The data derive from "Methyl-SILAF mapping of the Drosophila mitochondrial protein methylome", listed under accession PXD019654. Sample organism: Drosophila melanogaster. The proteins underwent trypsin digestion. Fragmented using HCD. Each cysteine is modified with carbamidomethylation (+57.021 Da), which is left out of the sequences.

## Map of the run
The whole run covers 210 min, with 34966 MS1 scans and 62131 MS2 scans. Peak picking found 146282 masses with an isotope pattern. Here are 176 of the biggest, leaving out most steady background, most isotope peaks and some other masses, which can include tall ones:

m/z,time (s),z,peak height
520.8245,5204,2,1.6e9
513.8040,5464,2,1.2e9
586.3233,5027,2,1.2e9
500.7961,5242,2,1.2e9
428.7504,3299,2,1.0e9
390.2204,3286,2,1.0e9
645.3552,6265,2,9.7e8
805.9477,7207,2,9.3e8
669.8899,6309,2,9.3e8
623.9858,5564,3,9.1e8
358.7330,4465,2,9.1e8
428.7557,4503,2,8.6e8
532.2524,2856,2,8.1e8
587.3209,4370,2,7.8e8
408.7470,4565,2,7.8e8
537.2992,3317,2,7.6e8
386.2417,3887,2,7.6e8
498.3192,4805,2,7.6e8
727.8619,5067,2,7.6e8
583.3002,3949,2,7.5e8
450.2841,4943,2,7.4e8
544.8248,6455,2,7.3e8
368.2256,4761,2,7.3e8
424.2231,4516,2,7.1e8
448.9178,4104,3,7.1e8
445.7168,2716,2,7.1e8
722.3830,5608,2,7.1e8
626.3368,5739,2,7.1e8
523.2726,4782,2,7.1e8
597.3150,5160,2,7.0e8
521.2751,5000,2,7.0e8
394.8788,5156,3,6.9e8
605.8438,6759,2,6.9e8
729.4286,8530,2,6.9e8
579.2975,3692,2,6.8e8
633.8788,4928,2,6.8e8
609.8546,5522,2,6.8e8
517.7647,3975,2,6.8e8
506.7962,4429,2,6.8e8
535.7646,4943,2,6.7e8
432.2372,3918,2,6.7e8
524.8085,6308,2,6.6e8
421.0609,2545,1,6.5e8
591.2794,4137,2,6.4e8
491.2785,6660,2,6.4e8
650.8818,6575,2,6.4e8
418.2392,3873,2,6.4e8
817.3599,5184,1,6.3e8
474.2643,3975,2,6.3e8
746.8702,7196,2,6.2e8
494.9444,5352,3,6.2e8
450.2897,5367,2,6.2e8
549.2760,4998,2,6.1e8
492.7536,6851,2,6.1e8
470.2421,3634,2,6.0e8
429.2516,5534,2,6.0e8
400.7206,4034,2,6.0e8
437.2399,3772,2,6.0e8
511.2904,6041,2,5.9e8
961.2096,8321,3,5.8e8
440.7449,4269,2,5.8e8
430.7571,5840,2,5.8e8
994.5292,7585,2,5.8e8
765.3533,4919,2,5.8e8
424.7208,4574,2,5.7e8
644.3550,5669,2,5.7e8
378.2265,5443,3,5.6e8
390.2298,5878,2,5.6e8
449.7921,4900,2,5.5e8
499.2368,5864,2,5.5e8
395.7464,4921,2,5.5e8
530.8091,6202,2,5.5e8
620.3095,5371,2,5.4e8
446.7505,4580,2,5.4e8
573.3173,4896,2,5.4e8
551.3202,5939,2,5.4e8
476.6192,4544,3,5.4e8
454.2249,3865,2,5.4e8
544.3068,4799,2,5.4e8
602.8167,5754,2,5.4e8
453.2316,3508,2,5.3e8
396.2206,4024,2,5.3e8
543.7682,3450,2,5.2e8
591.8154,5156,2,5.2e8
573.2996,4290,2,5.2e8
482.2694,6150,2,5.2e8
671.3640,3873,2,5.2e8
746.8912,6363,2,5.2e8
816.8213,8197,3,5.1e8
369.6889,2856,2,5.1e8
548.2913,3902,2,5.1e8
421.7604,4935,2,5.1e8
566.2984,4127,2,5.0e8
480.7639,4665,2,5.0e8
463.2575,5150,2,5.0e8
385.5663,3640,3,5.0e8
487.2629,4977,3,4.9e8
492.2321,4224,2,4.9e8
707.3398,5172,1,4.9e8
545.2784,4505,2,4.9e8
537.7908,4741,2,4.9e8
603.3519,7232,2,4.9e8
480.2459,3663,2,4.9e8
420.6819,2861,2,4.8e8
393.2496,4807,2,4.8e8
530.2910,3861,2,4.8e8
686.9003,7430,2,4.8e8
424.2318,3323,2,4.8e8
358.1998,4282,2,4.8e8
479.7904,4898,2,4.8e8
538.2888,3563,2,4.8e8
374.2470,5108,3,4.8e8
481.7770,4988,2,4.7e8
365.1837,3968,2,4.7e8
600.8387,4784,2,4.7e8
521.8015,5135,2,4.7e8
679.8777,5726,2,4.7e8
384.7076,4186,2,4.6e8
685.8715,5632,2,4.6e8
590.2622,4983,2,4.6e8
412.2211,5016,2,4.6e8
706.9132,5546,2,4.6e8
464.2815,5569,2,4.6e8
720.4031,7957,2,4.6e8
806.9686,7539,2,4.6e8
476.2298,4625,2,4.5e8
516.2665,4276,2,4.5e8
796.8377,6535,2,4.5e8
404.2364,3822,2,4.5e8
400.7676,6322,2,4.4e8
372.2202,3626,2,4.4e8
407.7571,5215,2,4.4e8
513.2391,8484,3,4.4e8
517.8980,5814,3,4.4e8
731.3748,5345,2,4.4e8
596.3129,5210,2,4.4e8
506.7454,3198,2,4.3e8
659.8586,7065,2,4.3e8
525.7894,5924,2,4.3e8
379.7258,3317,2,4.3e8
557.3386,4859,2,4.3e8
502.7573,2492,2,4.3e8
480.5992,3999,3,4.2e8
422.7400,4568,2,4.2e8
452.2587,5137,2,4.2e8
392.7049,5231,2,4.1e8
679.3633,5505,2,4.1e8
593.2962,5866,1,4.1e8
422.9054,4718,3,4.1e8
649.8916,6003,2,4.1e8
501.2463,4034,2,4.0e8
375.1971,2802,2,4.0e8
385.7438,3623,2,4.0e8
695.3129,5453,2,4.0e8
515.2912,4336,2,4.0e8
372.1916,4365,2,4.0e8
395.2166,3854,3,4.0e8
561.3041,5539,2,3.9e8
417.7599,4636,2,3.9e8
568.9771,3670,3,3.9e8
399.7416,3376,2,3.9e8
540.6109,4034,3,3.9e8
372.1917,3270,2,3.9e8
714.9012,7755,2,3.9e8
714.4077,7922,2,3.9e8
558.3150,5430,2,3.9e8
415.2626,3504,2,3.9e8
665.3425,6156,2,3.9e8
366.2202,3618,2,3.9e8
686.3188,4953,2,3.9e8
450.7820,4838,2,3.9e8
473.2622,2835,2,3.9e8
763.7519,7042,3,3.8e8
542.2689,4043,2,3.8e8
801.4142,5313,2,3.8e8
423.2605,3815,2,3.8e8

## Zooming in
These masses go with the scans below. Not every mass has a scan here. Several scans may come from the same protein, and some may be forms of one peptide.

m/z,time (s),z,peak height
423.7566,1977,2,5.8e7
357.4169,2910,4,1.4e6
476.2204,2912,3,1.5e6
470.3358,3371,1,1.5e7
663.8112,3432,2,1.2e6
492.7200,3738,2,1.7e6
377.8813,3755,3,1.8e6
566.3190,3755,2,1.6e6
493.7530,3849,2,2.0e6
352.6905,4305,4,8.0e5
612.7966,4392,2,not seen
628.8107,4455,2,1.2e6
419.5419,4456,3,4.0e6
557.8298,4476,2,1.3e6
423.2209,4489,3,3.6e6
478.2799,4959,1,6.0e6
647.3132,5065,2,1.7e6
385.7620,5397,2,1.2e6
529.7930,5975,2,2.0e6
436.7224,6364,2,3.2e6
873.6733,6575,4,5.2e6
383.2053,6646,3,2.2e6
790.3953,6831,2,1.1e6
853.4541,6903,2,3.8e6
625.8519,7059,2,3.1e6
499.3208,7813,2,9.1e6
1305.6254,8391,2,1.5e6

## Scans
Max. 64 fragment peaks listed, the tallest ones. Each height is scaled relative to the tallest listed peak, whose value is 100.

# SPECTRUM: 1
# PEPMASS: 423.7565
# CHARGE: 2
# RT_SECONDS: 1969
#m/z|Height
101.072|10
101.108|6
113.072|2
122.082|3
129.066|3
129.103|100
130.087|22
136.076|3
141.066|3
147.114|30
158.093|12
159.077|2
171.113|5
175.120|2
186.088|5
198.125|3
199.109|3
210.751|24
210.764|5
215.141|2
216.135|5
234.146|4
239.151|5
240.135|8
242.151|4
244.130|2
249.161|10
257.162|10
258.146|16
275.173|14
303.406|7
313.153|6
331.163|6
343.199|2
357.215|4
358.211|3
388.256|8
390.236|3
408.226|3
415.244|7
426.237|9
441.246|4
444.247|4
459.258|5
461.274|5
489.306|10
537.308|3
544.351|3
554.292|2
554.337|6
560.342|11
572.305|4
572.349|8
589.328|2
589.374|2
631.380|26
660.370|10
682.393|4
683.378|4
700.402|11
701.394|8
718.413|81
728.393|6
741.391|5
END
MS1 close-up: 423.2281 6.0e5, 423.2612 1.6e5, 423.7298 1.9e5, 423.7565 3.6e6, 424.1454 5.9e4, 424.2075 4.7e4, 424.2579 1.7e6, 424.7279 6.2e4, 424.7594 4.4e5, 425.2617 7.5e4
First choice: KELNSKK
Confidence: 65%
Source protein: Uncharacterized protein, isoform A (CG5134, E1JGK8), if the peptide is right
Peak annotations:
129.103 → y1-H2O
718.413 → y6
147.114 → y1
130.087 → y1-NH3
258.146 → b2
700.402 → b6
572.349 → y5-NH3
240.135 → b2-H2O
415.244 → precursor-NH3++
101.108 → a1
459.258 → y4-NH3
683.378 → b6-NH3
682.393 → b6-H2O
572.305 → b5
554.292 → b5-H2O
589.374 → y5

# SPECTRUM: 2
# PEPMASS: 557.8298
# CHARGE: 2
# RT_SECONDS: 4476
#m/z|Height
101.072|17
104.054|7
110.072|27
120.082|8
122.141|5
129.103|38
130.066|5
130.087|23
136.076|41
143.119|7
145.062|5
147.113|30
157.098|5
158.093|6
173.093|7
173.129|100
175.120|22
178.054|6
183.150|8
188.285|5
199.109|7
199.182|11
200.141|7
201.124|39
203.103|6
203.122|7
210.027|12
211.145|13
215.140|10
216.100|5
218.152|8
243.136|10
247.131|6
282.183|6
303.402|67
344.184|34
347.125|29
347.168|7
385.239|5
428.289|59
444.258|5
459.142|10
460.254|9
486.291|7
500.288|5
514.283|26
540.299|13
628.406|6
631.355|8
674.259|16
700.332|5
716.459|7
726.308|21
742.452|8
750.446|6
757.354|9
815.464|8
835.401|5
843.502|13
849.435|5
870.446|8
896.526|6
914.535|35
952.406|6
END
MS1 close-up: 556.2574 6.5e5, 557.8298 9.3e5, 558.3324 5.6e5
First choice: TVATNSIPLAK
Confidence: 99%
Source protein: LP13032p (Q6NMW4)
Peak annotations:
173.129 → a2
428.289 → y4
201.124 → b2
129.103 → y1-H2O
914.535 → y9
147.113 → y1
130.087 → y1-NH3
843.502 → y8
742.452 → y7
218.152 → y2
200.141 → y2-H2O
628.406 → y6
896.526 → y9-H2O
282.183 → internal PLA

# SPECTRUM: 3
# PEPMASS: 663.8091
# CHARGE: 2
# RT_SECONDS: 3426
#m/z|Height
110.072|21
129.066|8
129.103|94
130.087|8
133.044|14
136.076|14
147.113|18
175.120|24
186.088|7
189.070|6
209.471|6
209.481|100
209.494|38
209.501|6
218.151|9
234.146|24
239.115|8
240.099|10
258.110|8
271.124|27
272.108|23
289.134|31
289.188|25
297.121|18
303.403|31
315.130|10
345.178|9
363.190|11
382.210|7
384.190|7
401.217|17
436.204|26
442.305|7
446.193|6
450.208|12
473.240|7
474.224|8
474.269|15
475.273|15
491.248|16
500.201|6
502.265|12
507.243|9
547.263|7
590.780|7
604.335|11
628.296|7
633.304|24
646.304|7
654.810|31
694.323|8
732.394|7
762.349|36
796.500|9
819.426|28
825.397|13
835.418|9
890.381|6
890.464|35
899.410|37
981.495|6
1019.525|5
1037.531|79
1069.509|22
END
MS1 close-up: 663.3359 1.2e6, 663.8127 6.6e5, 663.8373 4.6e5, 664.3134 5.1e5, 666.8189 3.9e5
First choice: EQGLHEMTPER
Confidence: 99%
Source protein: Uncharacterized protein, isoform A (CG5134, E1JGK8)
Peak annotations:
899.410 → y7
762.349 → y6
654.810 → precursor-H2O++
175.120 → y1
633.304 → y5
1069.509 → y9
110.072 → immonium H
297.121 → b3-H2O
401.217 → y3
502.265 → y4
450.208 → y7++
315.130 → b3
240.099 → b2-H2O
694.323 → b6
258.110 → b2
547.263 → b5-H2O
384.190 → y3-NH3
590.780 → y10-NH3++
Probable second peptide in the scan: CKFASQIQESK [z=2] - y1 147.113, y2 234.146, b2 289.134, y3 363.190, b3 436.204, y4 491.248, b4 507.243, y5 604.335, y6 732.394, y7 819.426, b7 835.418, y8 890.464, y9 1037.531

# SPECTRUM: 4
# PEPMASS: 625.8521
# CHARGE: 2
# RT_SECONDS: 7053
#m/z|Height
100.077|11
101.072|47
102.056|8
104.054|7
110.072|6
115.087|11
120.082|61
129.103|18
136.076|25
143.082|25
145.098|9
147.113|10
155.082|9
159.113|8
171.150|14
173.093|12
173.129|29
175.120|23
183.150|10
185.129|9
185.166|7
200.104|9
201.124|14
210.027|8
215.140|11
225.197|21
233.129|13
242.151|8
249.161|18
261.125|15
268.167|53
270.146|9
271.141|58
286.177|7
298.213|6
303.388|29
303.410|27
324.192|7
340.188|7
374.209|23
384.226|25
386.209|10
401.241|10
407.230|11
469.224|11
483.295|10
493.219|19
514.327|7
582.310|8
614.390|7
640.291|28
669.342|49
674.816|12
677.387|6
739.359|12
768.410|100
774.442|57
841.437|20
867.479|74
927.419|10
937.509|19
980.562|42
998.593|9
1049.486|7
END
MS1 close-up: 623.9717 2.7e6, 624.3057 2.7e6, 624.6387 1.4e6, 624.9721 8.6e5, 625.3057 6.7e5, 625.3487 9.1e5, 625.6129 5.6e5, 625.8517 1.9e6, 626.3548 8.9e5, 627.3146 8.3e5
First choice: AAQLVVSLMYR
Confidence: 99%
Source protein: Uncharacterized protein, isoform A (CG5134, E1JGK8)
Peak annotations:
768.410 → y6
867.479 → y7
271.141 → b3
268.167 → internal VVS-H2O
669.342 → y5
101.072 → immonium Q
980.562 → y8
384.226 → b4
143.082 → b2
136.076 → immonium Y
175.120 → y1
469.224 → y3
115.087 → a2
483.295 → b5
582.310 → y4
286.177 → internal VVS
104.054 → immonium M

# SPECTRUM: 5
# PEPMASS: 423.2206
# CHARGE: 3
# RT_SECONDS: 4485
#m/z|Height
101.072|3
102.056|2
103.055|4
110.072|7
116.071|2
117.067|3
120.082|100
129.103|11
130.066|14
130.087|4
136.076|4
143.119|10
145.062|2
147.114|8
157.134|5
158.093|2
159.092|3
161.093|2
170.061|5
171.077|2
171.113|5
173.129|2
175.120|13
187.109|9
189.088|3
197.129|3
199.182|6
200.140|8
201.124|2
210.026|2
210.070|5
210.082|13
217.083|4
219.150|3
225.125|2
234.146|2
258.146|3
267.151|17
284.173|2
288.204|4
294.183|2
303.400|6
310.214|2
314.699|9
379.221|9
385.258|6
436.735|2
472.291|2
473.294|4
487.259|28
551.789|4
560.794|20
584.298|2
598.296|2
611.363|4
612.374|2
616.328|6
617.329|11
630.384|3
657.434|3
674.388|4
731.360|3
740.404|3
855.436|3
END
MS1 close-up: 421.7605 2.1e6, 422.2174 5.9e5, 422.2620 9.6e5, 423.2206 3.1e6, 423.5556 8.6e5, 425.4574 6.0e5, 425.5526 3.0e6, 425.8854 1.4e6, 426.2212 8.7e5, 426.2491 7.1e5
First choice: FFTDESRPIR
Confidence: 99%
Source protein: FI20020p1 (Nt5c, A1Z7V9)
Peak annotations:
120.082 → immonium F
487.259 → y8++
560.794 → y9++
267.151 → a2
175.120 → y1
379.221 → y6++
314.699 → y5++
385.258 → y3
551.789 → y9-H2O++
217.083 → internal TD
611.363 → y5-NH3
288.204 → y2
740.404 → y6-NH3
855.436 → y7-NH3
189.088 → internal TD-CO
436.735 → y7++
102.056 → immonium E
158.093 → y1-NH3

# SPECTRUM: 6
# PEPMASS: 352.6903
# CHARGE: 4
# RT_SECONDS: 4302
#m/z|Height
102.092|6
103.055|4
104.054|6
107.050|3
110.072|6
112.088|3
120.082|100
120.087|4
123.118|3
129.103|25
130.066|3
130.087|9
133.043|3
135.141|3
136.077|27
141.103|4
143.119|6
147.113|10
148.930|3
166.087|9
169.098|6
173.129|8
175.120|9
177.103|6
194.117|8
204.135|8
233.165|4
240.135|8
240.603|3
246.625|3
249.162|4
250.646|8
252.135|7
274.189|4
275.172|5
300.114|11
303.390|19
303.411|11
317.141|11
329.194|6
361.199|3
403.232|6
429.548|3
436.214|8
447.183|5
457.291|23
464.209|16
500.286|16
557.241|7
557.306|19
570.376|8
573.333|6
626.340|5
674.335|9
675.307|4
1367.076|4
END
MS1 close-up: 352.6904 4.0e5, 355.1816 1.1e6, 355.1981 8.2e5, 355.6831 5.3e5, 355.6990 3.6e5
First choice: CRFPNYIGRPK
Confidence: 99%
Source protein: Actin-related protein 1 (Arp1, P45889)
Peak annotations:
120.082 → immonium F
136.077 → immonium Y
129.103 → y1-H2O
457.291 → y4
464.209 → b3
317.141 → b2
300.114 → b2-NH3
147.113 → y1
130.087 → y1-NH3
436.214 → a3
570.376 → y5
447.183 → b3-NH3
675.307 → b5
112.088 → immonium R-NH3
133.043 → a1

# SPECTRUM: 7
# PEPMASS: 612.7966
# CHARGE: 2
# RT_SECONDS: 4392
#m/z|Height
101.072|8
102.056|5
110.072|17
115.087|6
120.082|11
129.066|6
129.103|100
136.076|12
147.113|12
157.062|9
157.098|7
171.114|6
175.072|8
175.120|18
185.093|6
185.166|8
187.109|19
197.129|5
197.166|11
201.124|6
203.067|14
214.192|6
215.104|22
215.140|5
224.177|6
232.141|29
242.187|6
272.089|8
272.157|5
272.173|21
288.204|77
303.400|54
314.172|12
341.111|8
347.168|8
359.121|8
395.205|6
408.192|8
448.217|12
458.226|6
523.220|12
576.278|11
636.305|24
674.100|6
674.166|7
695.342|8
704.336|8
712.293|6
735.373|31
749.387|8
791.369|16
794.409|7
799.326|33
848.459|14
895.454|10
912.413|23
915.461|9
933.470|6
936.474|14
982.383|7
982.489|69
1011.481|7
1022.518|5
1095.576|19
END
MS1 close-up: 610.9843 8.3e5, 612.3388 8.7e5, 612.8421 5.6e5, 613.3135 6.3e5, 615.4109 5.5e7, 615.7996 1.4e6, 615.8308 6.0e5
First choice: SDSSLVLDCTK
Confidence: 90%
Source protein: UPAR/Ly6 domain-containing protein CG9338 (CG9338, Q9VIH9)
Peak annotations:
129.103 → y1-H2O
735.373 → y6
636.305 → y5
848.459 → y7
203.067 → b2
147.113 → y1
523.220 → y4
408.192 → y3
359.121 → b4-H2O
175.072 → a2
272.089 → b3-H2O
1022.518 → y9
Probable second peptide in the scan: KISTVEYDIR [z=2] - y1 175.120, b2 242.187, y2 288.204, y5 695.342, y6 794.409, y7 895.454, b8 936.474, y8 982.489, y9 1095.576

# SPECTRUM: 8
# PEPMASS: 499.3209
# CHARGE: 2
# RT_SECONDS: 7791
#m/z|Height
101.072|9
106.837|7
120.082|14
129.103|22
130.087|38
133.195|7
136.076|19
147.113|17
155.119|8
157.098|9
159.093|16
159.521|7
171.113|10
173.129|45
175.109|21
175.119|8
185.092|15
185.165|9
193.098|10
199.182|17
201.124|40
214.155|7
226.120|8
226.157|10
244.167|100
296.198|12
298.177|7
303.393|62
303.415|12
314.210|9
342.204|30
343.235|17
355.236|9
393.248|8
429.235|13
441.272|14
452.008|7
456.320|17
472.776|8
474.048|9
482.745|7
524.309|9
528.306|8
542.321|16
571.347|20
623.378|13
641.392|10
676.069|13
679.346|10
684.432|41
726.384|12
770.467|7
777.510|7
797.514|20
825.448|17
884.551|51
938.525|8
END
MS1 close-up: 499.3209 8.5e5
First choice: ISILDIVPK
Confidence: 99%
Source protein: Fructose-1,6-bisphosphatase isozyme 2 (Fbp, A0A0U1RVK6)
Peak annotations:
244.167 → y2
884.551 → y8
173.129 → a2
684.432 → y6
201.124 → b2
130.087 → y1-NH3
342.204 → internal ILD
129.103 → y1-H2O
797.514 → y7
571.347 → y5
147.113 → y1
456.320 → y4
343.235 → y3
542.321 → b5
441.272 → internal LDIV
429.235 → internal SILD
296.198 → b3-H2O
226.157 → y2-H2O
524.309 → b5-H2O
314.210 → b3

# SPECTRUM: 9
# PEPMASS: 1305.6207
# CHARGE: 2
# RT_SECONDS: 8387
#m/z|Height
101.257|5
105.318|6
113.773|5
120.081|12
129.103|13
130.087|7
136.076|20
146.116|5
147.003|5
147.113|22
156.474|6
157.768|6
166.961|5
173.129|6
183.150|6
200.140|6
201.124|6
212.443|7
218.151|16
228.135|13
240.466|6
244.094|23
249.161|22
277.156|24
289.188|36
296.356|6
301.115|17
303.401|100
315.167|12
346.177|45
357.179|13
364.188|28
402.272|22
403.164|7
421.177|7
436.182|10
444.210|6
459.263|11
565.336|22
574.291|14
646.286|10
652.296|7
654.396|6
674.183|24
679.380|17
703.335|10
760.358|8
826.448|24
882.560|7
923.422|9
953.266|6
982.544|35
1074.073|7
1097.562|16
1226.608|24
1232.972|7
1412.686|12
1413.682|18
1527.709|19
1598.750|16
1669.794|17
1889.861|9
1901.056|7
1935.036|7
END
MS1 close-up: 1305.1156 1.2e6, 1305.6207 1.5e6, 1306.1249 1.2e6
First choice: IYSINEGYAADWEDGVFNYIAAK isolated at M+1
Confidence: 95%
Source protein: Fructose-1,6-bisphosphatase isozyme 2 (Fbp, A0A0U1RVK6)
Peak annotations:
346.177 → b3-H2O
289.188 → y3
982.544 → y9
364.188 → b3
1226.608 → y11
826.448 → y7
277.156 → b2
244.094 → internal NE
249.161 → a2
565.336 → y5
147.113 → y1
402.272 → y4
136.076 → immonium Y
1527.709 → y13
1413.682 → y12 isotope
679.380 → y6
301.115 → internal NEG
1669.794 → y15
1097.562 → y10
1598.750 → y14
218.151 → y2
574.291 → b5-NH3
228.135 → internal IN
129.103 → y1-H2O
357.179 → internal INE
1412.686 → y12
120.081 → immonium F
315.167 → internal SIN
459.263 → b4-H2O
703.335 → b6-NH3
1889.861 → y17
923.422 → b8-NH3
760.358 → b7-NH3
130.087 → y1-NH3
200.140 → y2-H2O
201.124 → y2-NH3
444.210 → internal SINE

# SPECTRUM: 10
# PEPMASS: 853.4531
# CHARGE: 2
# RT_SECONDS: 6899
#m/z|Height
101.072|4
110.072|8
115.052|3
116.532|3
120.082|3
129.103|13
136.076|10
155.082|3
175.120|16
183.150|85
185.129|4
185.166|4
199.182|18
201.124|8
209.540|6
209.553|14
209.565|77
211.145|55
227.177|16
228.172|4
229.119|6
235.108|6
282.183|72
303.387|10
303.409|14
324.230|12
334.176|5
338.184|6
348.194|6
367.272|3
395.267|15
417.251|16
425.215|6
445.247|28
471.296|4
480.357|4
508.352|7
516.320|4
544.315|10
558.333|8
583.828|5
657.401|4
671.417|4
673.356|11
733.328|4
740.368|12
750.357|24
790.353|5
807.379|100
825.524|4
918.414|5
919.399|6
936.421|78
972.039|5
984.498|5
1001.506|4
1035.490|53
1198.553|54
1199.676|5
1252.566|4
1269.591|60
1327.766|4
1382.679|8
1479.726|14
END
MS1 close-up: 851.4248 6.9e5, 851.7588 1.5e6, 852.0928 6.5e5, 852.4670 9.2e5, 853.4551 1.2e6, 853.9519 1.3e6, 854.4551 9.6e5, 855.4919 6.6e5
First choice: LLPIAYVEGPNNSYR
Confidence: 99%
Source protein: FI20020p1 (Nt5c, A1Z7V9)
Peak annotations:
807.379 → y7
183.150 → internal LP-CO
936.421 → y8
282.183 → internal PIA
1269.591 → y11
211.145 → internal LP
1198.553 → y10
1035.490 → y9
445.247 → internal PIAY
750.357 → y6
199.182 → a2
175.120 → y1
227.177 → b2
395.267 → internal LPIA
1479.726 → y13
324.230 → b3
740.368 → y13++
673.356 → internal PIAYVE
544.315 → internal PIAYV
136.076 → immonium Y
201.124 → internal VE-CO
1382.679 → y12
508.352 → b5
235.108 → internal AY
425.215 → y3
919.399 → y8-NH3
338.184 → y2
229.119 → internal VE
348.194 → internal IAY
334.176 → internal AYV
918.414 → y8-H2O
790.353 → y7-NH3
1252.566 → y11-NH3
733.328 → y6-NH3
671.417 → b6
185.129 → internal IA
480.357 → a5
155.082 → internal GP

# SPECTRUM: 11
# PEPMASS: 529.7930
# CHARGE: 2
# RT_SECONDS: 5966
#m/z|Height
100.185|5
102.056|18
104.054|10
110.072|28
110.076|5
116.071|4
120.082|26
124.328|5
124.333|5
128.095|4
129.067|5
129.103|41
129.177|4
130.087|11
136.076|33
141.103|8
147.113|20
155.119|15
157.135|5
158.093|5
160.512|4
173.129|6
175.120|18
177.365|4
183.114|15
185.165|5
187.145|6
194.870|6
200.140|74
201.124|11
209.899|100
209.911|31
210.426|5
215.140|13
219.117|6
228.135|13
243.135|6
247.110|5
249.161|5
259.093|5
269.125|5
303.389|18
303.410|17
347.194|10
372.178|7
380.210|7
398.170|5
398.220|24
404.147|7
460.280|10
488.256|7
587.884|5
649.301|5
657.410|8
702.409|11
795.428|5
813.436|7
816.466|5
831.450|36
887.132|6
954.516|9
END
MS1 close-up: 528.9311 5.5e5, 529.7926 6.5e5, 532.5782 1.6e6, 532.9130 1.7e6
First choice: NIEEILAEK
Confidence: 85%
Source protein: LP13032p (Q6NMW4)
Peak annotations:
200.140 → a2
129.103 → y1-H2O
831.450 → y7
147.113 → y1
102.056 → immonium E
228.135 → b2
702.409 → y6
130.087 → y1-NH3
460.280 → y4
347.194 → y3
813.436 → y7-H2O
372.178 → internal IEE

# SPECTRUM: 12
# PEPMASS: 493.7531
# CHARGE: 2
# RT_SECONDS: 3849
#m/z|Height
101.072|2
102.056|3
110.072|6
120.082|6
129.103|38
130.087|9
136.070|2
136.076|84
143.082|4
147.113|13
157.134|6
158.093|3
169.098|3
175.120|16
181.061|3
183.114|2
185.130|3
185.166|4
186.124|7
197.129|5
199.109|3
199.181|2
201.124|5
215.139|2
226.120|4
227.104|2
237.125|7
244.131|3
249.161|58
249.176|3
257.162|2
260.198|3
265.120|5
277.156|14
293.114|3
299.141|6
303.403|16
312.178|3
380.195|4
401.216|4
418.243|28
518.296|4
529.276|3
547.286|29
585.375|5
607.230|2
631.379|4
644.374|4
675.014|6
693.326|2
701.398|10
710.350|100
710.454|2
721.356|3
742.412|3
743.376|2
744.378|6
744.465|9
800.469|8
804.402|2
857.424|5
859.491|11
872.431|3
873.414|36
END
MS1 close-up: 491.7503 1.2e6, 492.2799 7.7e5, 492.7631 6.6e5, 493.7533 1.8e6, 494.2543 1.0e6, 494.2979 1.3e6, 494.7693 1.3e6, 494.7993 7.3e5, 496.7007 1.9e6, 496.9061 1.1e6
First choice: IYYEGSVR
Confidence: 99%
Source protein: FI20020p1 (Nt5c, A1Z7V9)
Peak annotations:
710.350 → y6
136.076 → immonium Y
249.161 → a2
873.414 → y7
547.286 → y5
418.243 → y4
175.120 → y1
277.156 → b2
265.120 → internal YE-CO
401.216 → y4-NH3
293.114 → internal YE
102.056 → immonium E
529.276 → y5-H2O
158.093 → y1-NH3
257.162 → y2-NH3
693.326 → y6-NH3
Probable second peptide in the scan: KDLLSANVK [z=2] - y1 147.113, b2 244.131, y5 518.296, y6 631.379, b7 742.412, y7 744.465, y8 859.491

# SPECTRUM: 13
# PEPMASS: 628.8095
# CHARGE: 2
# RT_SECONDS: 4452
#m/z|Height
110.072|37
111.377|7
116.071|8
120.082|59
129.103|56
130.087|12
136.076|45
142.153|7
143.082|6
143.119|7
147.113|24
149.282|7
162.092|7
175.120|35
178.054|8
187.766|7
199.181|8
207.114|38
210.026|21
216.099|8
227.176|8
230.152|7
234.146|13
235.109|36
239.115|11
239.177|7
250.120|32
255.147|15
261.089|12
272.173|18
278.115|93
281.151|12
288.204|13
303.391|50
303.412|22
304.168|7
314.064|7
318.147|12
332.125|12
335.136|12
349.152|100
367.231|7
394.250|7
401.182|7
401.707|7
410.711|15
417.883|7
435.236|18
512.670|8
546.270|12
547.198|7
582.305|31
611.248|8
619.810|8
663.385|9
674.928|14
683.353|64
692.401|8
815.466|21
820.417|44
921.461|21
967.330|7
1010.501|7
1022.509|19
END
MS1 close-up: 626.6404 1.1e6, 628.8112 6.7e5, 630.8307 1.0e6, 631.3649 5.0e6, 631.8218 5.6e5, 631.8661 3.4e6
First choice: FSTTHTFYPR
Confidence: 99%
Source protein: FI20020p1 (Nt5c, A1Z7V9)
Peak annotations:
683.353 → y5
120.082 → immonium F
136.076 → immonium Y
820.417 → y6
207.114 → a2
110.072 → immonium H
235.109 → b2
175.120 → y1
582.305 → y4
921.461 → y7
1022.509 → y8
272.173 → y2
435.236 → y3
255.147 → y2-NH3
410.711 → y6++
546.270 → y9-H2O++
318.147 → b3-H2O
239.115 → internal TH
619.810 → precursor-H2O++
401.707 → y6-H2O++

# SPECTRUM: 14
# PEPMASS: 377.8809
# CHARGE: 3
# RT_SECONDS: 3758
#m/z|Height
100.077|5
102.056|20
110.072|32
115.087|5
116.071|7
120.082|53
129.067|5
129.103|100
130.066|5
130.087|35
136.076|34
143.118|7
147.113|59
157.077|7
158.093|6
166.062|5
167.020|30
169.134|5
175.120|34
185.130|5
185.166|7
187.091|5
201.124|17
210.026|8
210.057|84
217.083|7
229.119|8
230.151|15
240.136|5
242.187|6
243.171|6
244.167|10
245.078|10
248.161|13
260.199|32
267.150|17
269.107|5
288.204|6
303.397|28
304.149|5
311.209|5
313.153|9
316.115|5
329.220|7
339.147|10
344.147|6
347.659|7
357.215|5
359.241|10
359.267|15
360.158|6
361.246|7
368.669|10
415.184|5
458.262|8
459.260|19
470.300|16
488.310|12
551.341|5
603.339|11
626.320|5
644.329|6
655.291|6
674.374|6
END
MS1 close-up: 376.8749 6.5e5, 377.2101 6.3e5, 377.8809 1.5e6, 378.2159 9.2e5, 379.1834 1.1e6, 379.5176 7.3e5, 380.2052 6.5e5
First choice: TKVEADEVLK
Confidence: 99%
Source protein: FI20020p1 (Nt5c, A1Z7V9)
Peak annotations:
129.103 → y1-H2O
147.113 → y1
130.087 → y1-NH3
260.199 → y2
102.056 → immonium E
470.300 → y4-H2O
359.267 → y3
230.151 → b2
488.310 → y4
603.339 → y5
458.262 → b4
329.220 → b3
674.374 → y6
344.147 → internal DEV
644.329 → b6
243.171 → y2-NH3
242.187 → y2-H2O
357.215 → internal KVE
415.184 → internal VEAD
316.115 → internal EAD
311.209 → b3-H2O
626.320 → b6-H2O

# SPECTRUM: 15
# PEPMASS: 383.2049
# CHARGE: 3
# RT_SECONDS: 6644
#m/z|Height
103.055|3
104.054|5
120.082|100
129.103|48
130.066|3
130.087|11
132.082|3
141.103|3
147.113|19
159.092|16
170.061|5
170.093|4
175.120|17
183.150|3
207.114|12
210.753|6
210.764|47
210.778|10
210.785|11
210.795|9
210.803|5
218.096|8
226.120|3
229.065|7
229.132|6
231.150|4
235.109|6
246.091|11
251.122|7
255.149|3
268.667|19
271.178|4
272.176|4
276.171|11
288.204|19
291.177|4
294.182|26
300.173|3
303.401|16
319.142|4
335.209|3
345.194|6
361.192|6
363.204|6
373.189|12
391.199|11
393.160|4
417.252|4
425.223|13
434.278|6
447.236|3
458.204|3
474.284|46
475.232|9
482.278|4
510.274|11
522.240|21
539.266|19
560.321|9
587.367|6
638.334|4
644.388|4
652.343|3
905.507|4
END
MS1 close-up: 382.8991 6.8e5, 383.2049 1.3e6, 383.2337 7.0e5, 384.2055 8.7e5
First choice: FKSFVNMFK
Confidence: 99%
Source protein: Uncharacterized protein, isoform A (CG5134, E1JGK8)
Peak annotations:
120.082 → immonium F
129.103 → y1-H2O
294.182 → y2
522.240 → y4-NH3
147.113 → y1
539.266 → y4
425.223 → y3
130.087 → y1-NH3
510.274 → b4
276.171 → b2
363.204 → b3
345.194 → b3-H2O
104.054 → immonium M
638.334 → y5
482.278 → a4
393.160 → internal NMF
335.209 → a3
Probable second peptide in the scan: IKNFGIWLR [z=3] - y1 175.120, y2 288.204, y3 474.284, b5 560.321, y4 587.367, y5 644.388, y7 905.507

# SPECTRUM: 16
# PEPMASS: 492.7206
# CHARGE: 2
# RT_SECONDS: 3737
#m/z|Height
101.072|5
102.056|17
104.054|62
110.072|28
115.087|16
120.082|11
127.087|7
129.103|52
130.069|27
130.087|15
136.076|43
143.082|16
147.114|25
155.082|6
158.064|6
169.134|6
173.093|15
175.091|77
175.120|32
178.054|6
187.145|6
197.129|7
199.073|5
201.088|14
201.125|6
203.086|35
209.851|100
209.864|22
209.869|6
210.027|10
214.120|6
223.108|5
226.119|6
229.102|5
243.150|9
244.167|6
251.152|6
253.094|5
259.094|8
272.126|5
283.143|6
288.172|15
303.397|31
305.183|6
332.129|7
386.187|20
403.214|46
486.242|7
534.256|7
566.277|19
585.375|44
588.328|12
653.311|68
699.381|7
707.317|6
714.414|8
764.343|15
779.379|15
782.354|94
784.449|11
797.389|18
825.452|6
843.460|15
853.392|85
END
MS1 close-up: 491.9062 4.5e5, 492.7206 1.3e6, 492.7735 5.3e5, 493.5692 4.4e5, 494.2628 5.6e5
First choice: MAESYPMR
Confidence: 99%
Source protein: Uncharacterized protein, isoform A (CG5134, E1JGK8)
Peak annotations:
782.354 → y6
853.392 → y7
175.091 → a2
653.311 → y5
104.054 → immonium M
403.214 → y3
136.076 → immonium Y
203.086 → b2
175.120 → y1
386.187 → y3-NH3
566.277 → y4
102.056 → immonium E
173.093 → internal AE-CO
764.343 → y6-H2O
201.088 → internal AE
332.129 → b3
229.102 → internal PM

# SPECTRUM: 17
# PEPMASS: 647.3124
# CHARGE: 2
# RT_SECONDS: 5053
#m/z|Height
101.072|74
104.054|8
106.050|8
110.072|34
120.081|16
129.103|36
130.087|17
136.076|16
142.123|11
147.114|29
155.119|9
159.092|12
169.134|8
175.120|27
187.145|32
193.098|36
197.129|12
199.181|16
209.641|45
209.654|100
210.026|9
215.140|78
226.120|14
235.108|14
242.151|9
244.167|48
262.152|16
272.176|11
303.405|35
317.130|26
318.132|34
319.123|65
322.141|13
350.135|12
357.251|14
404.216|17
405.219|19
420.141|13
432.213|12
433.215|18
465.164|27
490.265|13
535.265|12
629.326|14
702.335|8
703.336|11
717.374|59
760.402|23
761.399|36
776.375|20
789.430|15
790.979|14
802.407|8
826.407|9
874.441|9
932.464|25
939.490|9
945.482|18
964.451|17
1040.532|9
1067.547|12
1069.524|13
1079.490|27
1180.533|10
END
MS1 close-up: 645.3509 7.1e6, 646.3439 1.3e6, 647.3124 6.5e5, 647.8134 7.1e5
First choice: LTDGNCEFLPK
Confidence: 90%
Source protein: LP13032p (Q6NMW4)
Peak annotations:
215.140 → b2
244.167 → y2
129.103 → y1-H2O
187.145 → a2
147.114 → y1
1079.490 → y9
776.375 → y6-NH3
130.087 → y1-NH3
120.081 → immonium F
357.251 → y3
197.129 → b2-H2O
1180.533 → y10

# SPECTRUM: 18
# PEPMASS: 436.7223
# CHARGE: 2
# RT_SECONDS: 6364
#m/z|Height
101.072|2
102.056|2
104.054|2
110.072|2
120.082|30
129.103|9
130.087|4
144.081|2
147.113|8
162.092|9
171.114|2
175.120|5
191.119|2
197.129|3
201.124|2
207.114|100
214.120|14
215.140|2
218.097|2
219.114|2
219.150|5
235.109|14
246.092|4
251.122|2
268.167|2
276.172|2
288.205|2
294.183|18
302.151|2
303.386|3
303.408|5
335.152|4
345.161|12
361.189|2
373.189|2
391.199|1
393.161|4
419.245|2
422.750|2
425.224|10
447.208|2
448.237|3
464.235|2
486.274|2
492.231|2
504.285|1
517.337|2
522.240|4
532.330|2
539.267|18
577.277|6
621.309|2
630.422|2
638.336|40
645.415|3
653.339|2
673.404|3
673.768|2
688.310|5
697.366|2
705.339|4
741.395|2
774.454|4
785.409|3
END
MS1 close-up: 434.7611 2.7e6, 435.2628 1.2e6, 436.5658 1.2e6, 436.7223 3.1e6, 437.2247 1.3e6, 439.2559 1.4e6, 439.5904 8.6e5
Compared with scan 15, the neutral mass is about 275.16 Da lighter. Recurring here: scan 15's y1, y2, y3, y4 and y5. Shifted by that mass: scan 15's b4 to 235.109 (b2 here).
First choice: SFVNMFK
Confidence: 99%
Source protein: Uncharacterized protein, isoform A (CG5134, E1JGK8)
Peak annotations:
207.114 → a2
638.336 → y5
120.082 → immonium F
539.267 → y4
294.183 → y2
214.120 → internal VN
235.109 → b2
345.161 → internal VNM
425.224 → y3
129.103 → y1-H2O
147.113 → y1
393.161 → internal NMF
246.092 → internal NM
130.087 → y1-NH3
522.240 → y4-NH3
785.409 → y6
361.189 → internal FVN
621.309 → y5-NH3
492.231 → internal FVNM
218.097 → internal NM-CO
104.054 → immonium M
276.172 → y2-H2O
Probable second peptide in the scan: FALTAVQEICR [z=3] - y1 175.120, b2 219.114, y2 335.152, y3 448.237, b5 504.285, y4 577.277, y5 705.339

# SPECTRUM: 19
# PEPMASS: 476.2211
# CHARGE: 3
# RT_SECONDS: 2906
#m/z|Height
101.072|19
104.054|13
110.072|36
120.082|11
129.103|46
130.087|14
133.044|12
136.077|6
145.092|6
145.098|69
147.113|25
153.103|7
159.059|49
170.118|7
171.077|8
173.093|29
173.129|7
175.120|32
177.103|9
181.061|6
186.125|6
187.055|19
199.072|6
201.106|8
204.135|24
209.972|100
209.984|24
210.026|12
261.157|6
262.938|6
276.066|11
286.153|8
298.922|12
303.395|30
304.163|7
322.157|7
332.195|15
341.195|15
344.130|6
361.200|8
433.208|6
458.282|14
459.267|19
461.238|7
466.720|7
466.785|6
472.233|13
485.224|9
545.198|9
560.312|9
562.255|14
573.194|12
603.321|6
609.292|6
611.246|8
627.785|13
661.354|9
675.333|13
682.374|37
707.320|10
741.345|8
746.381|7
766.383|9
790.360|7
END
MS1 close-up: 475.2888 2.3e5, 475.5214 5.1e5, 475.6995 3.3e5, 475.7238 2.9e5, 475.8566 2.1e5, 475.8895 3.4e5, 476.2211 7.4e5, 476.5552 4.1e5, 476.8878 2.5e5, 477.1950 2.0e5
First choice: TAMGSCHPIMHGK
Confidence: 99%
Source protein: FI20020p1 (Nt5c, A1Z7V9)
Peak annotations:
145.098 → a2
129.103 → y1-H2O
682.374 → y6
110.072 → immonium H
173.093 → b2
147.113 → y1
204.135 → y2
341.195 → y3
130.087 → y1-NH3
104.054 → immonium M
472.233 → y4
627.785 → y11++
133.044 → immonium C(cam)
186.125 → y2-H2O

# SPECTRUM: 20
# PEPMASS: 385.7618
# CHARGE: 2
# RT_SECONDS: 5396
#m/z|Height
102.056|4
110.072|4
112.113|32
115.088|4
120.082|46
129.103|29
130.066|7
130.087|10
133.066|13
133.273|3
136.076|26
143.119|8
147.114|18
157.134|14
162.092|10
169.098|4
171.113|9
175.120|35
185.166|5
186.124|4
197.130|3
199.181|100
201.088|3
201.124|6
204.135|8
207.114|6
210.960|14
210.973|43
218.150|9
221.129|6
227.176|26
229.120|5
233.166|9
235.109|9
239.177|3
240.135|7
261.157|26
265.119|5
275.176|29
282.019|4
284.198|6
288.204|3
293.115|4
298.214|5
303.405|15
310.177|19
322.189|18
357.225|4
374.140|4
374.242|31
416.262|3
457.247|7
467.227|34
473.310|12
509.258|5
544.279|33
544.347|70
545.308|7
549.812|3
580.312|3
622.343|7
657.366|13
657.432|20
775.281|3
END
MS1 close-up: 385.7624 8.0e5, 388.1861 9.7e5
First choice: LLAVLGGK
Confidence: 99%
Source protein: Large ribosomal subunit protein P2 (RpLP2, P05389)
Peak annotations:
199.181 → a2
544.347 → y6
374.242 → y4
129.103 → y1-H2O
227.176 → b2
261.157 → y3
657.432 → y7
147.114 → y1
473.310 → y5
130.087 → y1-NH3
204.135 → y2
284.198 → internal LAV
298.214 → b3
186.124 → y2-H2O

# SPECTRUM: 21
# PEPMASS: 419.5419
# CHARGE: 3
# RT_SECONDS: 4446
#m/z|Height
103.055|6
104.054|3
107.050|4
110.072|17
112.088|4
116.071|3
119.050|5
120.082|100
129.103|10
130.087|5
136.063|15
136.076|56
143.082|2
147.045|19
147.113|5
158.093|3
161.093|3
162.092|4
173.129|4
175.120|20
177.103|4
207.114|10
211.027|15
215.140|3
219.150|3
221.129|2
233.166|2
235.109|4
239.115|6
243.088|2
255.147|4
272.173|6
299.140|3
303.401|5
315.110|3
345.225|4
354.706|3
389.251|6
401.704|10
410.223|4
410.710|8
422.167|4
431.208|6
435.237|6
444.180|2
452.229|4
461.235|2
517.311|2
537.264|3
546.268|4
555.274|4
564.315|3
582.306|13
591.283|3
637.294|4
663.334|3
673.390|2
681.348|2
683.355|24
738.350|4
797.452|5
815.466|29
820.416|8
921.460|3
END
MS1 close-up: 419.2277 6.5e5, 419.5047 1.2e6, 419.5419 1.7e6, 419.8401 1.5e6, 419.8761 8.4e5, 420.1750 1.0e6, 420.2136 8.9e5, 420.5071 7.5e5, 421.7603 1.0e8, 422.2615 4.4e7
Same neutral mass as scan 13, at another charge and at about the same time. Recurring here: scan 13's y1, y2, y3, y4, y5, y6, y6++ and y7.
First choice: FSTTHTFYPR
Confidence: 99%
Source protein: FI20020p1 (Nt5c, A1Z7V9)
Peak annotations:
120.082 → immonium F
136.076 → immonium Y
683.355 → y5
175.120 → y1
110.072 → immonium H
582.306 → y4
207.114 → a2
401.704 → y6-H2O++
820.416 → y6
410.710 → y6++
435.237 → y3
272.173 → y2
239.115 → internal TH
112.088 → immonium R-NH3
255.147 → y2-NH3
546.268 → y9-H2O++
452.229 → y7-H2O++
555.274 → y9++
235.109 → b2
921.460 → y7
158.093 → y1-NH3
461.235 → y7++

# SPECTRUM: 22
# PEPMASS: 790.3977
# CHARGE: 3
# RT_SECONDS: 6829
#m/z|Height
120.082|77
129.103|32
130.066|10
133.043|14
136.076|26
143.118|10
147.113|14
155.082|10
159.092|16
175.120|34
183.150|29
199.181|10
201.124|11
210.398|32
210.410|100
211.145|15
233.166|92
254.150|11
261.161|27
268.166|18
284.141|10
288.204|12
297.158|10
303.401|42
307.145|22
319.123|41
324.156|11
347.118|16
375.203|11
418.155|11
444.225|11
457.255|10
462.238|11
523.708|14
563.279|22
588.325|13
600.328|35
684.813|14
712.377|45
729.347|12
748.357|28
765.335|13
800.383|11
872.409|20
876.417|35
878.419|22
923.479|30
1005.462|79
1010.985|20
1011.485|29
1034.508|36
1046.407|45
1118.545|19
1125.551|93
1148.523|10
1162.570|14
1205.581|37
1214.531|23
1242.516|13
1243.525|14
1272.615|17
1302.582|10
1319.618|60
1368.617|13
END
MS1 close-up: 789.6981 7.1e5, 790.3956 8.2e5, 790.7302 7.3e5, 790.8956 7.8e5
First choice: FRAPQPPEPWQGVLNCTTNR isolated at M+1
Confidence: 90%
Source protein: carboxylesterase (alpha-Est2, Q961N0)
Peak annotations:
120.082 → immonium F
1034.508 → y9
876.417 → y15-NH3++
600.328 → b5
175.120 → y1
923.479 → b8
878.419 → y7
159.092 → immonium W
133.043 → immonium C(cam)
1162.570 → y10
765.335 → y6
462.238 → b8++

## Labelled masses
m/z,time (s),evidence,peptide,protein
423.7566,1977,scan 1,KELNSKK (uncertain),"Uncharacterized protein, isoform A (E1JGK8), if the peptide is right"
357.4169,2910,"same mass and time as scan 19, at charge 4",TAMGSCHPIMHGK,Nt5c
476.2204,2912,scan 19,TAMGSCHPIMHGK,Nt5c
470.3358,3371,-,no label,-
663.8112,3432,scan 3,EQGLHEMTPER,"Uncharacterized protein, isoform A (E1JGK8)"
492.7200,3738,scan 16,MAESYPMR,"Uncharacterized protein, isoform A (E1JGK8)"
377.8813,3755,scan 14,TKVEADEVLK,Nt5c
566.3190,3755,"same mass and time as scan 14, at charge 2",TKVEADEVLK,Nt5c
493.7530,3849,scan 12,IYYEGSVR,Nt5c
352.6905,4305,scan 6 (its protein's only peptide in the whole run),CRFPNYIGRPK,Arp1 (rests on one peptide)
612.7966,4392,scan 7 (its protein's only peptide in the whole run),SDSSLVLDCTK,CG9338 (rests on one peptide)
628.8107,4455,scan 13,FSTTHTFYPR,Nt5c
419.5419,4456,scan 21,FSTTHTFYPR,Nt5c
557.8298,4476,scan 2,TVATNSIPLAK,LP13032p (Q6NMW4)
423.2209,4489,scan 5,FFTDESRPIR,Nt5c
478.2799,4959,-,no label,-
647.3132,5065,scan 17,LTDGNCEFLPK,LP13032p (Q6NMW4)
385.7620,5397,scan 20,LLAVLGGK,RpLP2
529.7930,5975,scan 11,NIEEILAEK,LP13032p (Q6NMW4)
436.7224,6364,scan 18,SFVNMFK,"Uncharacterized protein, isoform A (E1JGK8)"
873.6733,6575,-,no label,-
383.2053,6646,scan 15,FKSFVNMFK,"Uncharacterized protein, isoform A (E1JGK8)"
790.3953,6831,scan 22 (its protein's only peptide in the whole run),FRAPQPPEPWQGVLNCTTNR isolated at M+1,alpha-Est2 (rests on one peptide)
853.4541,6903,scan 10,LLPIAYVEGPNNSYR,Nt5c
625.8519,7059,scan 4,AAQLVVSLMYR,"Uncharacterized protein, isoform A (E1JGK8)"
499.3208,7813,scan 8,ISILDIVPK,Fbp
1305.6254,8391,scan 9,IYSINEGYAADWEDGVFNYIAAK isolated at M+1,Fbp

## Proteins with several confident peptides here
- Scans 2, 11 and 17: 3 peptides of LP13032p (Q6NMW4). These scans cover residues 82-92, 152-160 and 167-177 of its 179 residues.
- Scans 3, 4, 15, 16 and 18: 5 peptides of Uncharacterized protein, isoform A (CG5134, E1JGK8). These scans cover residues 20-27, 29-39 and 46-65 of its 85 residues. Scan 1 may belong here too.
- Scans 5, 10, 12, 13, 14, 19 and 21: 6 peptides of FI20020p1 (Nt5c, A1Z7V9). These scans cover residues 193-202, 208-222, 269-281, 349-358, 380-387 and 526-535 of its 548 residues.
- Scans 8 and 9: 2 peptides of Fructose-1,6-bisphosphatase isozyme 2 (Fbp, A0A0U1RVK6). These scans cover residues 220-242 and 311-319 of its 343 residues.